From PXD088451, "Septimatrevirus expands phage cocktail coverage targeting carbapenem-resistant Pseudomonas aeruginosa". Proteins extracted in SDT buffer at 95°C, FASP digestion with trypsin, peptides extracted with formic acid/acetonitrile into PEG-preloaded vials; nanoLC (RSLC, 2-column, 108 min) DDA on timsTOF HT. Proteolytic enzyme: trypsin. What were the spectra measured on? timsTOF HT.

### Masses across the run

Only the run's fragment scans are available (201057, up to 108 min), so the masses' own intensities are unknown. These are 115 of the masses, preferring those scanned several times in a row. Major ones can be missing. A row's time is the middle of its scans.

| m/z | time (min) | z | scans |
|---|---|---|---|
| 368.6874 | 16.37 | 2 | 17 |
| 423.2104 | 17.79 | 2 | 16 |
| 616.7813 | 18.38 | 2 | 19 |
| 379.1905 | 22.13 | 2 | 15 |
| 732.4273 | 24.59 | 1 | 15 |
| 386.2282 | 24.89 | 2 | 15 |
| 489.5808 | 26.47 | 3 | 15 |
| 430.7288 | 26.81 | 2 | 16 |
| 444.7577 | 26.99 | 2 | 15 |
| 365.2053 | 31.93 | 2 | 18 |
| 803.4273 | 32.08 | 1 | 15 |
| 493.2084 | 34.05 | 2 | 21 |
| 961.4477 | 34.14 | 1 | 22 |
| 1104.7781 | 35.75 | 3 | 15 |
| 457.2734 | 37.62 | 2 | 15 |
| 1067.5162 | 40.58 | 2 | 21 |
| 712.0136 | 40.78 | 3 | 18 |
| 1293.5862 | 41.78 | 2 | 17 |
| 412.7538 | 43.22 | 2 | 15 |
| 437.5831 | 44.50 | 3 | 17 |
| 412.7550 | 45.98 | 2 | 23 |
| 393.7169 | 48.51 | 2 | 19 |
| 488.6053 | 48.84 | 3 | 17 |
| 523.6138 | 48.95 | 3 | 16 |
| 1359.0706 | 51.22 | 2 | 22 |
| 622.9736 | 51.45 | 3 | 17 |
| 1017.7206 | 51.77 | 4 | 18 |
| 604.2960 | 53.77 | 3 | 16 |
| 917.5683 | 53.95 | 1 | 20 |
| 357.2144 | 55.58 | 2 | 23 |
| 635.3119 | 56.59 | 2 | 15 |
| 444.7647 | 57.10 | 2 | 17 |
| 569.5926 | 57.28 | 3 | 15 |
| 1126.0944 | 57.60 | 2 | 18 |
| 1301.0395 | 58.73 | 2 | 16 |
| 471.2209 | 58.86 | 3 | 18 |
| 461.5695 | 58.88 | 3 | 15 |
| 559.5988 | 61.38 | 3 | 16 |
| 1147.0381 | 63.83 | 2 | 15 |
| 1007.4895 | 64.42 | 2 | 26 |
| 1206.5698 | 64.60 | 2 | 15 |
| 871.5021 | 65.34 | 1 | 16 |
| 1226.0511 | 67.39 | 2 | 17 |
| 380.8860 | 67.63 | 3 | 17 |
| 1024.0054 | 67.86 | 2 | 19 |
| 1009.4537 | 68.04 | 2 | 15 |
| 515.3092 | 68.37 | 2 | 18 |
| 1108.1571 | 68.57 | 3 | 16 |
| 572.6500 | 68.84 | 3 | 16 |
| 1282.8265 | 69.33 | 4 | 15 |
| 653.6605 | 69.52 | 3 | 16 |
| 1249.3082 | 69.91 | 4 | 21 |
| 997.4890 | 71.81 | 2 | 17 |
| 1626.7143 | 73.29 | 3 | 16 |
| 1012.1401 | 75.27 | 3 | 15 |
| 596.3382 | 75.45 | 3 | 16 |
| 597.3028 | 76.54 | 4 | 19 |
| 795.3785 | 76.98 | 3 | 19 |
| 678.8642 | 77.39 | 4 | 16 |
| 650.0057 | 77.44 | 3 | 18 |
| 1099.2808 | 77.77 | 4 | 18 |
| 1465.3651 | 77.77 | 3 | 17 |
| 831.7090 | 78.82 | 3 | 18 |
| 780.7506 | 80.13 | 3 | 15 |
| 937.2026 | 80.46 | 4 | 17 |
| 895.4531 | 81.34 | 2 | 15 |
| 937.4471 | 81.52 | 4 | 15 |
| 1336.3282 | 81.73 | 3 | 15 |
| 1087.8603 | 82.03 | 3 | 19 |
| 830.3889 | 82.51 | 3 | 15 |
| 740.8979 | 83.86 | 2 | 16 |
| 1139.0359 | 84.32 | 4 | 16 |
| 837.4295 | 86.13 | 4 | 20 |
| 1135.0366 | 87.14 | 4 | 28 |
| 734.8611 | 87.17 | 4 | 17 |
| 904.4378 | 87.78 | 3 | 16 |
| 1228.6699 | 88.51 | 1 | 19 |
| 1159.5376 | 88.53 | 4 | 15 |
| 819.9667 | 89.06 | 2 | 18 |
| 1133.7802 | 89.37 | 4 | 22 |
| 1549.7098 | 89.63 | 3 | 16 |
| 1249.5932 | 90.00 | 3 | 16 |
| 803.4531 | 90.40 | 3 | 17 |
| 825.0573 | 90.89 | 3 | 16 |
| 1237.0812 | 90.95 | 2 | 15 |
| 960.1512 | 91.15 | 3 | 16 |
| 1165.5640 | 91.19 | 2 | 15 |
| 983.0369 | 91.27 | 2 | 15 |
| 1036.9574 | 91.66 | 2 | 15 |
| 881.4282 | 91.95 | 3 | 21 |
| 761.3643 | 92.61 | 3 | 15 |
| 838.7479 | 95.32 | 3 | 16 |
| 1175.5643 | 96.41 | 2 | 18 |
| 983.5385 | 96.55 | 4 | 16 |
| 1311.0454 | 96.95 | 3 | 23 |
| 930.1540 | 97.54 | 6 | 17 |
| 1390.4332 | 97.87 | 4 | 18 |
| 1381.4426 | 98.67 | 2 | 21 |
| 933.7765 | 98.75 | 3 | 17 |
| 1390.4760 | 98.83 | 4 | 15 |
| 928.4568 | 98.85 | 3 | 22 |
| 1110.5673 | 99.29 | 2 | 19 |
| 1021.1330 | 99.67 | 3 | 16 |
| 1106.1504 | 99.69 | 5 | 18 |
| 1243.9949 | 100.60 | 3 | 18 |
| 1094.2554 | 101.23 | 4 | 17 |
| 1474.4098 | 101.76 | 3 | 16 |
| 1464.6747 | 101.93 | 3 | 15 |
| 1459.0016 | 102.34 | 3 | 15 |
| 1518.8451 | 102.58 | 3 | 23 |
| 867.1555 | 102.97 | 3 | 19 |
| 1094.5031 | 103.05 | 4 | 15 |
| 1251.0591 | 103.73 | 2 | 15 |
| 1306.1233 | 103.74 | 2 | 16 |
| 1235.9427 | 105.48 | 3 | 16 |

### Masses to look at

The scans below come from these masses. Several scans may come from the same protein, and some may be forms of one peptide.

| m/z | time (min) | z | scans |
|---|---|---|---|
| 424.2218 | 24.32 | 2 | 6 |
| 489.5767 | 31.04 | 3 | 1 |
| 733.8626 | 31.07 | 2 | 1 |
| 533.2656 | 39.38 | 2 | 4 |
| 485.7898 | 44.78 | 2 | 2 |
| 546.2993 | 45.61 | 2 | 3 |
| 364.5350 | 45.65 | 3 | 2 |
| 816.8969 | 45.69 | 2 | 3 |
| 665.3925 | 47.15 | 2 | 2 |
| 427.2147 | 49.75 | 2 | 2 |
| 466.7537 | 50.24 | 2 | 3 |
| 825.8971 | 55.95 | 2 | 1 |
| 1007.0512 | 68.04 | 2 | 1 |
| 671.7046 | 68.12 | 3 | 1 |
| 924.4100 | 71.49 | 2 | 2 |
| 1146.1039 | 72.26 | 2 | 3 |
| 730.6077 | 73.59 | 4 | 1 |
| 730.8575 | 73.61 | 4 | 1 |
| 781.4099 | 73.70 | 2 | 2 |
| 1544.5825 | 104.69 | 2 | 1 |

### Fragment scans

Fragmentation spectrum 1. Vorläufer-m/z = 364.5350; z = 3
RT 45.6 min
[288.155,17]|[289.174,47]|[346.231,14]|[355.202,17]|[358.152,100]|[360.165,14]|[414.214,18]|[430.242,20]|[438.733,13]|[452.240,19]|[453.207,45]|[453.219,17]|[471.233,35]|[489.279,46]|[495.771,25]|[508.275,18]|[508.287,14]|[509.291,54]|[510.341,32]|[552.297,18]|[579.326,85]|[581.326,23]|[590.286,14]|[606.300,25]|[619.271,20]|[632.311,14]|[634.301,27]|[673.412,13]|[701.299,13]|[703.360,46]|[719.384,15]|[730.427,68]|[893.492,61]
Marked peaks: 510.341 -> y4, 673.412 -> y5, 730.427 -> y6, 893.492 -> y7, 495.771 -> y8²⁺, 360.165 -> b6²⁺, 438.733 -> y7-NH3²⁺, 701.299 -> b6-H2O, 358.152 -> int. GYH, 414.214 -> int. YHL
Leading candidate: TPYGYHLIK
P(correct): 99%

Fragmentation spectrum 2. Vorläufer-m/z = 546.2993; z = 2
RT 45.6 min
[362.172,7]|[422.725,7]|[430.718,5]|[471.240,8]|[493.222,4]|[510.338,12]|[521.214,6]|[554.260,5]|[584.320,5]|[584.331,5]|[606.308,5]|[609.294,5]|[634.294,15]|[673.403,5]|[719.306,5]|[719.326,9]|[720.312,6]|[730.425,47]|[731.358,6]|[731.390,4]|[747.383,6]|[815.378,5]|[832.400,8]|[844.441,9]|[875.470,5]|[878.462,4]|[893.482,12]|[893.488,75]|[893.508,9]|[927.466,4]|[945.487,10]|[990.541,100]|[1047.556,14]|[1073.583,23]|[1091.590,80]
Same neutral mass as scan 1, at another charge and at about the same time. The peaks in common include scan 1's y4, y5, y6 and y7.
Marked peaks: 510.338 -> y4, 673.403 -> y5, 730.425 -> y6, 893.488 -> y7, 990.541 -> y8, 362.172 -> b3, 832.400 -> b7, 945.487 -> b8, 927.466 -> b8-H2O, 1091.590 -> prec, 521.214 -> int. YGYH
Leading candidate: TPYGYHLIK
P(correct): 99%

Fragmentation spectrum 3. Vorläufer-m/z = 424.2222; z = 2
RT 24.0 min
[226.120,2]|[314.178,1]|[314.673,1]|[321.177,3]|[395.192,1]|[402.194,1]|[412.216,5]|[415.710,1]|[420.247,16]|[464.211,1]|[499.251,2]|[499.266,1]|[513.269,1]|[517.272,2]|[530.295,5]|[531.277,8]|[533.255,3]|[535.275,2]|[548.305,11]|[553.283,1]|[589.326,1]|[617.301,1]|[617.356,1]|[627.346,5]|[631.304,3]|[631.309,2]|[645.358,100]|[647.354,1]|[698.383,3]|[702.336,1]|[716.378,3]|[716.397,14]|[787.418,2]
Marked peaks: 321.177 -> y3, 420.247 -> y4, 548.305 -> y5, 645.358 -> y6, 716.397 -> y7, 530.295 -> y5-H2O, 531.277 -> y5-NH3, 627.346 -> y6-H2O, 314.178 -> y6-H2O²⁺, 314.673 -> y6-NH3²⁺, 698.383 -> y7-H2O, 415.710 -> prec-NH3²⁺, 226.120 -> int. PQ, 412.216 -> int. PQVS, 499.251 -> int. PQVSS
Leading candidate: MAPQVSSK
P(correct): 99%

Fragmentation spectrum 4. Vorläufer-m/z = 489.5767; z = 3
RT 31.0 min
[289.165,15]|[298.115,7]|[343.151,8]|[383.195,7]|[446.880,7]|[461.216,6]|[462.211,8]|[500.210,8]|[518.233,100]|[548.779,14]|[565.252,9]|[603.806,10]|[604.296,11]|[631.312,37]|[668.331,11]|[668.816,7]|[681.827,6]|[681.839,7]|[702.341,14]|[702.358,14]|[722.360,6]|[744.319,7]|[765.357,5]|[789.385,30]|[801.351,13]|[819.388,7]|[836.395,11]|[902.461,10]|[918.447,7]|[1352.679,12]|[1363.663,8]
Marked peaks: 289.165 -> y2, 461.216 -> y4, 518.233 -> y5, 631.312 -> y6, 702.358 -> y7, 789.385 -> y8, 902.461 -> y9, 548.779 -> y11²⁺, 1352.679 -> y13, 565.252 -> b5, 765.357 -> b7, 836.395 -> b8, 603.806 -> y12-H2O²⁺, 604.296 -> y12-NH3²⁺, 668.331 -> y13-NH3²⁺, 819.388 -> b8-NH3
Leading candidate: NQQGHLSALGGDNR
P(correct): 99%

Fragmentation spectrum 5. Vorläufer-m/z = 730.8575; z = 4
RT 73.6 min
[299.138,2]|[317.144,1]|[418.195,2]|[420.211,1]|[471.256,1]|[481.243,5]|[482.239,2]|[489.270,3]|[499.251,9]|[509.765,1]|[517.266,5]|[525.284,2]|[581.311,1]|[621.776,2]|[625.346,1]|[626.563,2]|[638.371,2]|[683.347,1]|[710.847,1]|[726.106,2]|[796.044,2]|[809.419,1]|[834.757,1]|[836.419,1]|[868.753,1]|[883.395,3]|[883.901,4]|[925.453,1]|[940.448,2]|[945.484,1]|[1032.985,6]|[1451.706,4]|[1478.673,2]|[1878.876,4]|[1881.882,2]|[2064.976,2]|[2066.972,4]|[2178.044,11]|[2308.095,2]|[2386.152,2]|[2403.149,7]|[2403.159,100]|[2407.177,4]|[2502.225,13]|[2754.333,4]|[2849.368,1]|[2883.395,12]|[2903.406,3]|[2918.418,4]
Marked peaks: 625.346 -> y5, 621.776 -> y11²⁺, 1478.673 -> y13, 883.395 -> y16²⁺, 1878.876 -> y17, 2064.976 -> y18, 1032.985 -> y18²⁺, 2178.044 -> y19, 2403.149 -> y21, 2502.225 -> y22, 834.757 -> y22³⁺, 317.144 -> b4, 418.195 -> b5, 517.266 -> b6, 2066.972 -> b20, 471.256 -> y4-NH3, 836.419 -> y7-NH3, 2386.152 -> y21-NH3, 299.138 -> b4-H2O, 499.251 -> b6-H2O, 489.270 -> a6, 726.106 -> prec-H2O⁴⁺, 525.284 -> int. PQIW, 638.371 -> int. PQIWI, 883.901 -> y16²⁺ isotope
Leading candidate: AGSTTVPQIWIGETHVGGC[+57.0215]DDLHALER selected as M+1
P(correct): 90%

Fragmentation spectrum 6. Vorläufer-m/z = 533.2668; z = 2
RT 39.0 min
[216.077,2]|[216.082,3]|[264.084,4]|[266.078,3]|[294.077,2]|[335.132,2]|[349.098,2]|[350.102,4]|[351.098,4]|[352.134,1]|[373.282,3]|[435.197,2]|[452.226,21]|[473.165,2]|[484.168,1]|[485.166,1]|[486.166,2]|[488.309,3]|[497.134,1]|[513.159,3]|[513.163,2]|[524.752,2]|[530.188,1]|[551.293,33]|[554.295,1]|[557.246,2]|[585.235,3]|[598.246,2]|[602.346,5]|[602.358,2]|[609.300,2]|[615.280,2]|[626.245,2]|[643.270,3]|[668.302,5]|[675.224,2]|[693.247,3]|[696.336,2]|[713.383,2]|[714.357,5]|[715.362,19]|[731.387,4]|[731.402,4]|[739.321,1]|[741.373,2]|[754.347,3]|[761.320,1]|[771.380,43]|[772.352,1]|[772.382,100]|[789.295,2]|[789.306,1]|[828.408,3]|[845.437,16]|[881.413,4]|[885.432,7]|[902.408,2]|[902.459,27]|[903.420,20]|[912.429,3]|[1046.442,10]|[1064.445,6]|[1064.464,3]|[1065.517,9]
Marked peaks: 373.282 -> y3, 488.309 -> y4, 602.346 -> y5, 731.387 -> y6, 845.437 -> y7, 902.459 -> y8, 335.132 -> b3, 693.247 -> b6, 713.383 -> y6-H2O, 828.408 -> y7-NH3, 885.432 -> y8-NH3, 789.306 -> b7-NH3, 524.752 -> prec-NH3²⁺, 1065.517 -> prec
Leading candidate: YGNENDIIK
P(correct): 99%

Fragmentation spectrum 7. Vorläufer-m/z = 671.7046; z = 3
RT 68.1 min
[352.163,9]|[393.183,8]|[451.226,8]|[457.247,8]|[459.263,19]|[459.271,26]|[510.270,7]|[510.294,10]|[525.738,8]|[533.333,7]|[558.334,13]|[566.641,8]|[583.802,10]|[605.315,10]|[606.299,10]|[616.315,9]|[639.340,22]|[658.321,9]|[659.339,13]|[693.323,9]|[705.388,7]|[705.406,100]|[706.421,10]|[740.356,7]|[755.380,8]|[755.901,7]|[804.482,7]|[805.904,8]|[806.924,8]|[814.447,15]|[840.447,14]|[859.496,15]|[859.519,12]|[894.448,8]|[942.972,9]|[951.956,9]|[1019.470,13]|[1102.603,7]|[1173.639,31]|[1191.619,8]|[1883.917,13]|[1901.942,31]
Marked peaks: 459.271 -> y5, 558.334 -> y6, 705.406 -> y7, 804.482 -> y8, 510.294 -> y10²⁺, 1173.639 -> y12, 840.447 -> b8, 1191.619 -> b12-H2O, 616.315 -> int. PGNTVF
Leading candidate: VTVNINQAPGNTVFVGGAVR
P(correct): 90%

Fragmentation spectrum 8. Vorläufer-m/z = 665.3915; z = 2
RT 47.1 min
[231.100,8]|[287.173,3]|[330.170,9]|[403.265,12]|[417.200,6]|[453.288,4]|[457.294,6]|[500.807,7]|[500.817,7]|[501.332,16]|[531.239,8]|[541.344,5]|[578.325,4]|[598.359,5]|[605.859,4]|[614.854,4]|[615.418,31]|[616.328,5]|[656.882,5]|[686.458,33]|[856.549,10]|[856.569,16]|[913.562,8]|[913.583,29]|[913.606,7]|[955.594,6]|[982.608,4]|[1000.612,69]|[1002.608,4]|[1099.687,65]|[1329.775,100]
Marked peaks: 403.265 -> y3, 615.418 -> y5, 686.458 -> y6, 856.569 -> y8, 913.583 -> y9, 457.294 -> y9²⁺, 1000.612 -> y10, 500.807 -> y10²⁺, 1099.687 -> y11, 231.100 -> b2, 330.170 -> b3, 417.200 -> b4, 531.239 -> b6, 982.608 -> y10-H2O, 541.344 -> y11-H2O²⁺, 605.859 -> y12-H2O²⁺, 656.882 -> prec-NH3²⁺, 1329.775 -> prec
Leading candidate: TEVSGGLAIVK[+57.0215]AK
P(correct): 65%
Not ruled out: TEVSGGLAIVKAK[+57.0215] (5%)
Positional isomers that this scan does not fully resolve.

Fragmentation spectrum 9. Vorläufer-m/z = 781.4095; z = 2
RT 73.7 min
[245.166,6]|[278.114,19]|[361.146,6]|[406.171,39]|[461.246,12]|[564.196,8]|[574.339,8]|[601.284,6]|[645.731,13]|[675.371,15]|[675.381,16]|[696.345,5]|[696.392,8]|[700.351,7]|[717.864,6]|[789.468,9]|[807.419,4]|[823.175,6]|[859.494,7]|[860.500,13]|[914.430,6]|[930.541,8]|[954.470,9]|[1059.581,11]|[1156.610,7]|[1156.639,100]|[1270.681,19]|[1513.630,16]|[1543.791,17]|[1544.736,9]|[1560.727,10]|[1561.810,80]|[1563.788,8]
Marked peaks: 461.246 -> y3, 574.339 -> y4, 675.381 -> y5, 859.494 -> y7, 930.541 -> y8, 1059.581 -> y9, 1156.639 -> y10, 1270.681 -> y11, 406.171 -> b4, 278.114 -> int. YN
Leading candidate: AGYNPEAAITLWQK
P(correct): 99%

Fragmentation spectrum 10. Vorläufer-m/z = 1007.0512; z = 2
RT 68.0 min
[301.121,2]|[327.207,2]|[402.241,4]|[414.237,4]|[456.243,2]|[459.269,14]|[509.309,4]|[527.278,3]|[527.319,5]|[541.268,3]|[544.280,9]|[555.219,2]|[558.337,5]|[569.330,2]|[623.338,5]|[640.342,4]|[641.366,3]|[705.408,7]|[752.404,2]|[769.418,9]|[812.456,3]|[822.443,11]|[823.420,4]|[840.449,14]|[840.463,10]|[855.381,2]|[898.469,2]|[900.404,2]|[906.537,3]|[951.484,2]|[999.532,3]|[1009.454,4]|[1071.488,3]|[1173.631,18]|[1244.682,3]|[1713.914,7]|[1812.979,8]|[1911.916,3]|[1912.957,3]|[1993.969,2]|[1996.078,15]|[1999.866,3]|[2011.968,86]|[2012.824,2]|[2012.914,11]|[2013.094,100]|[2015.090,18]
Same neutral mass as scan 7, at another charge and at about the same time. Shared peaks include that scan's b8, y5, y6, y7 and y12.
Marked peaks: 402.241 -> y4, 459.269 -> y5, 558.337 -> y6, 705.408 -> y7, 1173.631 -> y12, 1244.682 -> y13, 1713.914 -> y17, 1812.979 -> y18, 414.237 -> b4, 527.319 -> b5, 641.366 -> b6, 769.418 -> b7, 840.463 -> b8, 898.469 -> y18-NH3²⁺, 509.309 -> b5-H2O, 752.404 -> b7-NH3, 822.443 -> b8-H2O, 823.420 -> b8-NH3, 2013.094 -> prec, 327.207 -> int. VNI
Leading candidate: VTVNINQAPGNTVFVGGAVR
P(correct): 99%

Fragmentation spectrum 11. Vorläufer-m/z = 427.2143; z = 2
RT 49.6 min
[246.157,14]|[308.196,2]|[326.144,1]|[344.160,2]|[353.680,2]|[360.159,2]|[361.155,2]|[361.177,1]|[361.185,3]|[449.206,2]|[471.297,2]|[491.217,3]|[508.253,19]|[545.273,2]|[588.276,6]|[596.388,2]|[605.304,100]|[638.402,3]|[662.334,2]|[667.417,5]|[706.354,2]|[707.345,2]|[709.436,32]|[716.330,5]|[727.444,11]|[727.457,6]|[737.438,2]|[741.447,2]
Marked peaks: 246.157 -> y2, 361.185 -> y3, 508.253 -> y4, 605.304 -> y5, 706.354 -> y6, 353.680 -> y6²⁺, 344.160 -> y3-NH3, 588.276 -> y5-NH3, 360.159 -> int. PFD
Leading candidate: FTPFDAR
P(correct): 95%

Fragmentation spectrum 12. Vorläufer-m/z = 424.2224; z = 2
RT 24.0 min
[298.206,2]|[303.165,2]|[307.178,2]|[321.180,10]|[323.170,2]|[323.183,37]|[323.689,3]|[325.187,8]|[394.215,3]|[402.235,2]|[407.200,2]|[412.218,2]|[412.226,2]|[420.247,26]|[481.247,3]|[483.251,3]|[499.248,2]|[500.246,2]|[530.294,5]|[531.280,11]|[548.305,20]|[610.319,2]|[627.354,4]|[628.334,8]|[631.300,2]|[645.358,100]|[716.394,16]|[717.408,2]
Same precursor as scan 3 and at about the same time. The peaks in common include that scan's y3, y4, y5, y6 and y7.
Marked peaks: 321.180 -> y3, 420.247 -> y4, 548.305 -> y5, 645.358 -> y6, 323.183 -> y6²⁺, 716.394 -> y7, 303.165 -> y3-H2O, 402.235 -> y4-H2O, 530.294 -> y5-H2O, 531.280 -> y5-NH3, 627.354 -> y6-H2O, 628.334 -> y6-NH3, 325.187 -> int. PQV, 412.218 -> int. PQVS
Leading candidate: MAPQVSSK
P(correct): 99%

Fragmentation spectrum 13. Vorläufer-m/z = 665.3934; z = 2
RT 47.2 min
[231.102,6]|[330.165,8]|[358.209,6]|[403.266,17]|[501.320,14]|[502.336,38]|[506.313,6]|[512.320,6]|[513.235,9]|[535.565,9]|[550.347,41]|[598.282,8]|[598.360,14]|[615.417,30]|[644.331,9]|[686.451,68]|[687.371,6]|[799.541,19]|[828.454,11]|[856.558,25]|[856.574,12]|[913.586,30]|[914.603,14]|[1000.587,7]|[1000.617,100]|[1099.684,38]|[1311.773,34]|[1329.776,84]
Marked peaks: 403.266 -> y3, 502.336 -> y4, 615.417 -> y5, 686.451 -> y6, 799.541 -> y7, 856.558 -> y8, 913.586 -> y9, 1000.617 -> y10, 1099.684 -> y11, 550.347 -> y11²⁺, 231.102 -> b2, 330.165 -> b3, 644.331 -> b7, 828.454 -> b9, 513.235 -> b6-H2O, 1329.776 -> prec
Leading candidate: TEVSGGLAIVK[+57.0215]AK
P(correct): 65%
Not ruled out: TEVSGGLAIVKAK[+57.0215] (5%)
Positional isomers that this scan does not fully resolve.

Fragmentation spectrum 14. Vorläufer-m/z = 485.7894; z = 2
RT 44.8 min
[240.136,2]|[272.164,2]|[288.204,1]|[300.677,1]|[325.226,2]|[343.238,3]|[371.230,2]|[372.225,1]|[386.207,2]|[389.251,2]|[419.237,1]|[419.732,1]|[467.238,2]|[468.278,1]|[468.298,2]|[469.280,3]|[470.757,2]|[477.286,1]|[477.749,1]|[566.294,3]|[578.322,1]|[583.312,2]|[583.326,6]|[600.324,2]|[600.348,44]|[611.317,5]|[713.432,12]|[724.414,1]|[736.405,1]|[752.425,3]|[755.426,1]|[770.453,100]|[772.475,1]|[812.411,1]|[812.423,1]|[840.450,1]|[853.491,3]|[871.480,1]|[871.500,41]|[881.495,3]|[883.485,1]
Marked peaks: 288.204 -> y2, 389.251 -> y3, 600.348 -> y5, 300.677 -> y5²⁺, 713.432 -> y6, 770.453 -> y7, 871.500 -> y8, 371.230 -> b4, 372.225 -> y3-NH3, 468.298 -> y4-H2O, 469.280 -> y4-NH3, 583.326 -> y5-NH3, 853.491 -> y8-H2O, 240.136 -> b3-H2O, 386.207 -> int. TGLN
Leading candidate: VTGLNPTIR
P(correct): 99%

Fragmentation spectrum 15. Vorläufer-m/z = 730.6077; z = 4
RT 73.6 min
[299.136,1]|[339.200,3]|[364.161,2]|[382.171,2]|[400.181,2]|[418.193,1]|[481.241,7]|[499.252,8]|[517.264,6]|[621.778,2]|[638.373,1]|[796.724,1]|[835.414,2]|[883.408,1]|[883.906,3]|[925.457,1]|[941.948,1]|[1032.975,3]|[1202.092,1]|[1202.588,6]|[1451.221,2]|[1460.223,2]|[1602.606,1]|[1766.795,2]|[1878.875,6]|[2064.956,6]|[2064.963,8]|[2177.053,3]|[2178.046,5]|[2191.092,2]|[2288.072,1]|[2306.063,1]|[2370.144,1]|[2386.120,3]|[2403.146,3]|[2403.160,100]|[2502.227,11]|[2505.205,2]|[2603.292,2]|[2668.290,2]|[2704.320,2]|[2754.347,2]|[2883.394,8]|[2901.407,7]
Marked peaks: 621.778 -> y11²⁺, 883.408 -> y16²⁺, 1878.875 -> y17, 2064.956 -> y18, 1032.975 -> y18²⁺, 2178.046 -> y19, 2306.063 -> y20, 2403.146 -> y21, 1202.092 -> y21²⁺, 2502.227 -> y22, 2603.292 -> y23, 2704.320 -> y24, 418.193 -> b5, 517.264 -> b6, 2288.072 -> y20-H2O, 2386.120 -> y21-NH3, 299.136 -> b4-H2O, 400.181 -> b5-H2O, 499.252 -> b6-H2O, 339.200 -> int. PQI
Leading candidate: AGSTTVPQIWIGETHVGGC[+57.0215]DDLHALER
P(correct): 90%

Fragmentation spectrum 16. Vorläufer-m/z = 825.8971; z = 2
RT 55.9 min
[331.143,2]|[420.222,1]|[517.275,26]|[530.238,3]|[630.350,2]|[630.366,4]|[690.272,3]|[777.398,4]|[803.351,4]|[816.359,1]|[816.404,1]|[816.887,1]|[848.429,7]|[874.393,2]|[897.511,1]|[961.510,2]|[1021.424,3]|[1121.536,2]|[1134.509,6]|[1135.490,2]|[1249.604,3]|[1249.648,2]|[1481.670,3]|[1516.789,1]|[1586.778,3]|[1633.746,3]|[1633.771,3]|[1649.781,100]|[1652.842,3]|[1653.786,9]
Marked peaks: 420.222 -> y4, 517.275 -> y5, 630.350 -> y6, 777.398 -> y7, 848.429 -> y8, 961.510 -> y9, 1121.536 -> y10, 1249.604 -> y11, 331.143 -> b3, 530.238 -> b5, 690.272 -> b6, 803.351 -> b7, 874.393 -> b8, 1021.424 -> b9, 1134.509 -> b10, 897.511 -> y9-CH4SO, 816.887 -> prec-H2O²⁺
Leading candidate: IGC[+57.0215]AQC[+57.0215]LAM[+15.9949]IPGTSR
P(correct): 99%

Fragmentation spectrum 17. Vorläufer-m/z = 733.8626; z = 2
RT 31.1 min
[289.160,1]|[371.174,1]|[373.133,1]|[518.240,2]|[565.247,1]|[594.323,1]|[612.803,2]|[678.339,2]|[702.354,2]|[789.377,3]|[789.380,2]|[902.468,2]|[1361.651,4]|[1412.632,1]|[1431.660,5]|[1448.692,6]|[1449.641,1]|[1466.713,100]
Same neutral mass as scan 4, at another charge and at about the same time. The peaks in common include scan 4's b5, y2, y5, y7, y8 and y9.
Marked peaks: 289.160 -> y2, 518.240 -> y5, 702.354 -> y7, 789.380 -> y8, 902.468 -> y9, 612.803 -> y12²⁺, 371.174 -> b3, 565.247 -> b5, 678.339 -> b6, 1466.713 -> prec
Leading candidate: NQQGHLSALGGDNR
P(correct): 90%

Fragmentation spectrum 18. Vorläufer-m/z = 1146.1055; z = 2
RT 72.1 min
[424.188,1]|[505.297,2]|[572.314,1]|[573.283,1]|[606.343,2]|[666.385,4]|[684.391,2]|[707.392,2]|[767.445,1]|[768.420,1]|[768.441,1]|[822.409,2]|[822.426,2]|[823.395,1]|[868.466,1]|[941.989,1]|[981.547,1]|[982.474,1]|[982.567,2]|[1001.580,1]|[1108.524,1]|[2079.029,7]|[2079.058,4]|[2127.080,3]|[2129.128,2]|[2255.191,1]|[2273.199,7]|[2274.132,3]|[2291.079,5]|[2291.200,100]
Marked peaks: 505.297 -> y5, 606.343 -> y6, 707.392 -> y7, 822.426 -> y8, 2079.058 -> y20, 684.391 -> b7, 666.385 -> b7-H2O, 868.466 -> b9-H2O, 981.547 -> b10-H2O, 2127.080 -> b21-H2O, 2291.200 -> prec
Leading candidate: VLAEGTLTTLDNQIDTTTGTVK
P(correct): 90%

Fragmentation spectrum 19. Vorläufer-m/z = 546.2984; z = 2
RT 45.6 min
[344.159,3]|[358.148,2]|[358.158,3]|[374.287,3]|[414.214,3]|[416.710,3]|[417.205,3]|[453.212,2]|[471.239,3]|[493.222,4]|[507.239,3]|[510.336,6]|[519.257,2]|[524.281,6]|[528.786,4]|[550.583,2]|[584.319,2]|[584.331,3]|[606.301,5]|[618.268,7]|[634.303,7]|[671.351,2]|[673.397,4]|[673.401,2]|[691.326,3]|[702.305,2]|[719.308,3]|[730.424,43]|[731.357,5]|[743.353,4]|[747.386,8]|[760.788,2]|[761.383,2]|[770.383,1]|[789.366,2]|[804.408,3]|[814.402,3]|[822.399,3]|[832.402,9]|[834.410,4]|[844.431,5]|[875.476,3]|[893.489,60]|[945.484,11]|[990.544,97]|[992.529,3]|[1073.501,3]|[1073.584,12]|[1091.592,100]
The same neutral mass as scan 1, in a different charge state and at about the same time. Recurring here: that scan's y4, y5, y6 and y7.
Marked peaks: 510.336 -> y4, 673.401 -> y5, 730.424 -> y6, 893.489 -> y7, 990.544 -> y8, 719.308 -> b6, 832.402 -> b7, 416.710 -> b7²⁺, 945.484 -> b8, 344.159 -> b3-H2O, 814.402 -> b7-H2O, 804.408 -> a7, 1091.592 -> prec, 618.268 -> int. PYGYH, 731.357 -> int. PYGYHL
Leading candidate: TPYGYHLIK
P(correct): 99%
Further peaks fit a co-eluting peptide: YHLGLSTPNSDNC[+57.0215]R [z=3] - 414.214 -> b3, 471.239 -> b4, 584.319 -> b5, 671.351 -> b6

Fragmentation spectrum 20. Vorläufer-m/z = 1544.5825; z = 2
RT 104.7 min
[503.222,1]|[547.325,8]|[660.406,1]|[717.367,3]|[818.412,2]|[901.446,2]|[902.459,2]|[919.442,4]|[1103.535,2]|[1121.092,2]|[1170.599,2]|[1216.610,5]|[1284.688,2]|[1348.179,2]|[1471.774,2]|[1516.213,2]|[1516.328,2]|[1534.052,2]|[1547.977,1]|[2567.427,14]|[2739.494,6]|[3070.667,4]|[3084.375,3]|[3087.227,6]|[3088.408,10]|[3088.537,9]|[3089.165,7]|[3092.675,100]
Marked peaks: no assignments
Leading candidate: unidentified

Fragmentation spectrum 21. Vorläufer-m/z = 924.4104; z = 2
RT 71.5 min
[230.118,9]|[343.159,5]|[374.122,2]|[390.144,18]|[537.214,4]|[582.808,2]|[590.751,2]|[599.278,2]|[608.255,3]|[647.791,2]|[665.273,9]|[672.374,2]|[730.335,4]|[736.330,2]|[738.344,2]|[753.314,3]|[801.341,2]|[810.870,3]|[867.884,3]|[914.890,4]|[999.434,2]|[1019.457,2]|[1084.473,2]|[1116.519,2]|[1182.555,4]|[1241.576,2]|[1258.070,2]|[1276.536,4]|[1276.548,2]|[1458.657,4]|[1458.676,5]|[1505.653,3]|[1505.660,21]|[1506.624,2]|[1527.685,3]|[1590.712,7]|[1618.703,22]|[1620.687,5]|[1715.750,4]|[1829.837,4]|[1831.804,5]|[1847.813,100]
Marked peaks: 230.118 -> y2, 390.144 -> y3, 537.214 -> y4, 608.255 -> y5, 665.273 -> y6, 1505.653 -> y14, 1620.687 -> y15, 343.159 -> b3, 1458.676 -> b14, 1618.703 -> b15, 1715.750 -> b16, 999.434 -> y9-NH3, 647.791 -> b13-NH3²⁺, 801.341 -> b15-NH3²⁺, 1590.712 -> a15, 1847.813 -> prec
Leading candidate: NLDPSSMSHTLGAFC[+57.0215]PN
P(correct): 99%

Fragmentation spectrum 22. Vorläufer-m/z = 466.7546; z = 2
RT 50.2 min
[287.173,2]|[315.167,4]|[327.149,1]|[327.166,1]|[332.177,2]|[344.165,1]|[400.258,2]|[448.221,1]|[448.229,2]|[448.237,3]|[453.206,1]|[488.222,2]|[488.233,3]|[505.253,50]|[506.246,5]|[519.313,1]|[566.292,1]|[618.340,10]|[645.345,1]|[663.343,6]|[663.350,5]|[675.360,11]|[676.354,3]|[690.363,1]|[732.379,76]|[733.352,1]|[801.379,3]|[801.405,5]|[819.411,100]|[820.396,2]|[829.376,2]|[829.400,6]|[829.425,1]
Marked peaks: 448.229 -> y3, 505.253 -> y4, 618.340 -> y5, 675.360 -> y6, 732.379 -> y7, 819.411 -> y8, 315.167 -> b4, 488.222 -> y4-NH3, 801.405 -> y8-H2O, 287.173 -> a4
Leading candidate: LSGGIGSWR
P(correct): 99%

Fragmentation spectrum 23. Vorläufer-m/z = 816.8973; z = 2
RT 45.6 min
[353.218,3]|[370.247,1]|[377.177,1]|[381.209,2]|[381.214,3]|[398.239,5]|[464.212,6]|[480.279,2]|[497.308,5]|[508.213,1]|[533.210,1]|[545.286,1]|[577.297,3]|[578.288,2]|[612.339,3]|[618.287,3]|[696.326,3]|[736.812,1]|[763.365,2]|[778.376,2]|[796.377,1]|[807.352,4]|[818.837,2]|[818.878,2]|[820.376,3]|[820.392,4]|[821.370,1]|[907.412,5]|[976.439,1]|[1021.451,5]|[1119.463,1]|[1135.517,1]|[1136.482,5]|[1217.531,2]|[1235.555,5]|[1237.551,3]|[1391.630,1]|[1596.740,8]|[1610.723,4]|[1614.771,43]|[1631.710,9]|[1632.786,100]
Marked peaks: 377.177 -> y3, 464.212 -> y4, 577.297 -> y5, 763.365 -> y7, 820.376 -> y8, 907.412 -> y9, 1021.451 -> y10, 1136.482 -> y11, 1235.555 -> y12, 618.287 -> y12²⁺, 1391.630 -> y14, 696.326 -> y14²⁺, 398.239 -> b4, 497.308 -> b5, 612.339 -> b6, 1119.463 -> y11-NH3, 1217.531 -> y12-H2O, 381.214 -> b4-NH3, 480.279 -> b5-NH3, 796.377 -> b8-NH3, 370.247 -> a4, 1632.786 -> prec
Leading candidate: QLGVVDNSGGEISSDR
P(correct): 99%

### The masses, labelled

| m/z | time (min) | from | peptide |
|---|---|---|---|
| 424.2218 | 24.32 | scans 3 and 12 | MAPQVSSK |
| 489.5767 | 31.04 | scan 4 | NQQGHLSALGGDNR |
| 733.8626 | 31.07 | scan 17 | NQQGHLSALGGDNR |
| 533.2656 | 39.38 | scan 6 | YGNENDIIK |
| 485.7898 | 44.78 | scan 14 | VTGLNPTIR |
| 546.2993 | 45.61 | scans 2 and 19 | TPYGYHLIK |
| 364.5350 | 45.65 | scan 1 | TPYGYHLIK |
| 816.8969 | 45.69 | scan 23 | QLGVVDNSGGEISSDR |
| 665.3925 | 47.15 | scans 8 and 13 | TEVSGGLAIVK[+57.0215]AK (uncertain) |
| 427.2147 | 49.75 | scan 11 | FTPFDAR |
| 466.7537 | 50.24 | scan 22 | LSGGIGSWR |
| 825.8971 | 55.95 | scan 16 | IGC[+57.0215]AQC[+57.0215]LAM[+15.9949]IPGTSR |
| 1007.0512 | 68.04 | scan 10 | VTVNINQAPGNTVFVGGAVR |
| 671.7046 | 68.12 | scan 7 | VTVNINQAPGNTVFVGGAVR |
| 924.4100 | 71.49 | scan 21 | NLDPSSMSHTLGAFC[+57.0215]PN |
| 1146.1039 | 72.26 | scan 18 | VLAEGTLTTLDNQIDTTTGTVK |
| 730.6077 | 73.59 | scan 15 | AGSTTVPQIWIGETHVGGC[+57.0215]DDLHALER |
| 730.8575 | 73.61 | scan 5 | AGSTTVPQIWIGETHVGGC[+57.0215]DDLHALER selected as M+1 |
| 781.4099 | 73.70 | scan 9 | AGYNPEAAITLWQK |
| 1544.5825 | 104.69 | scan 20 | no label |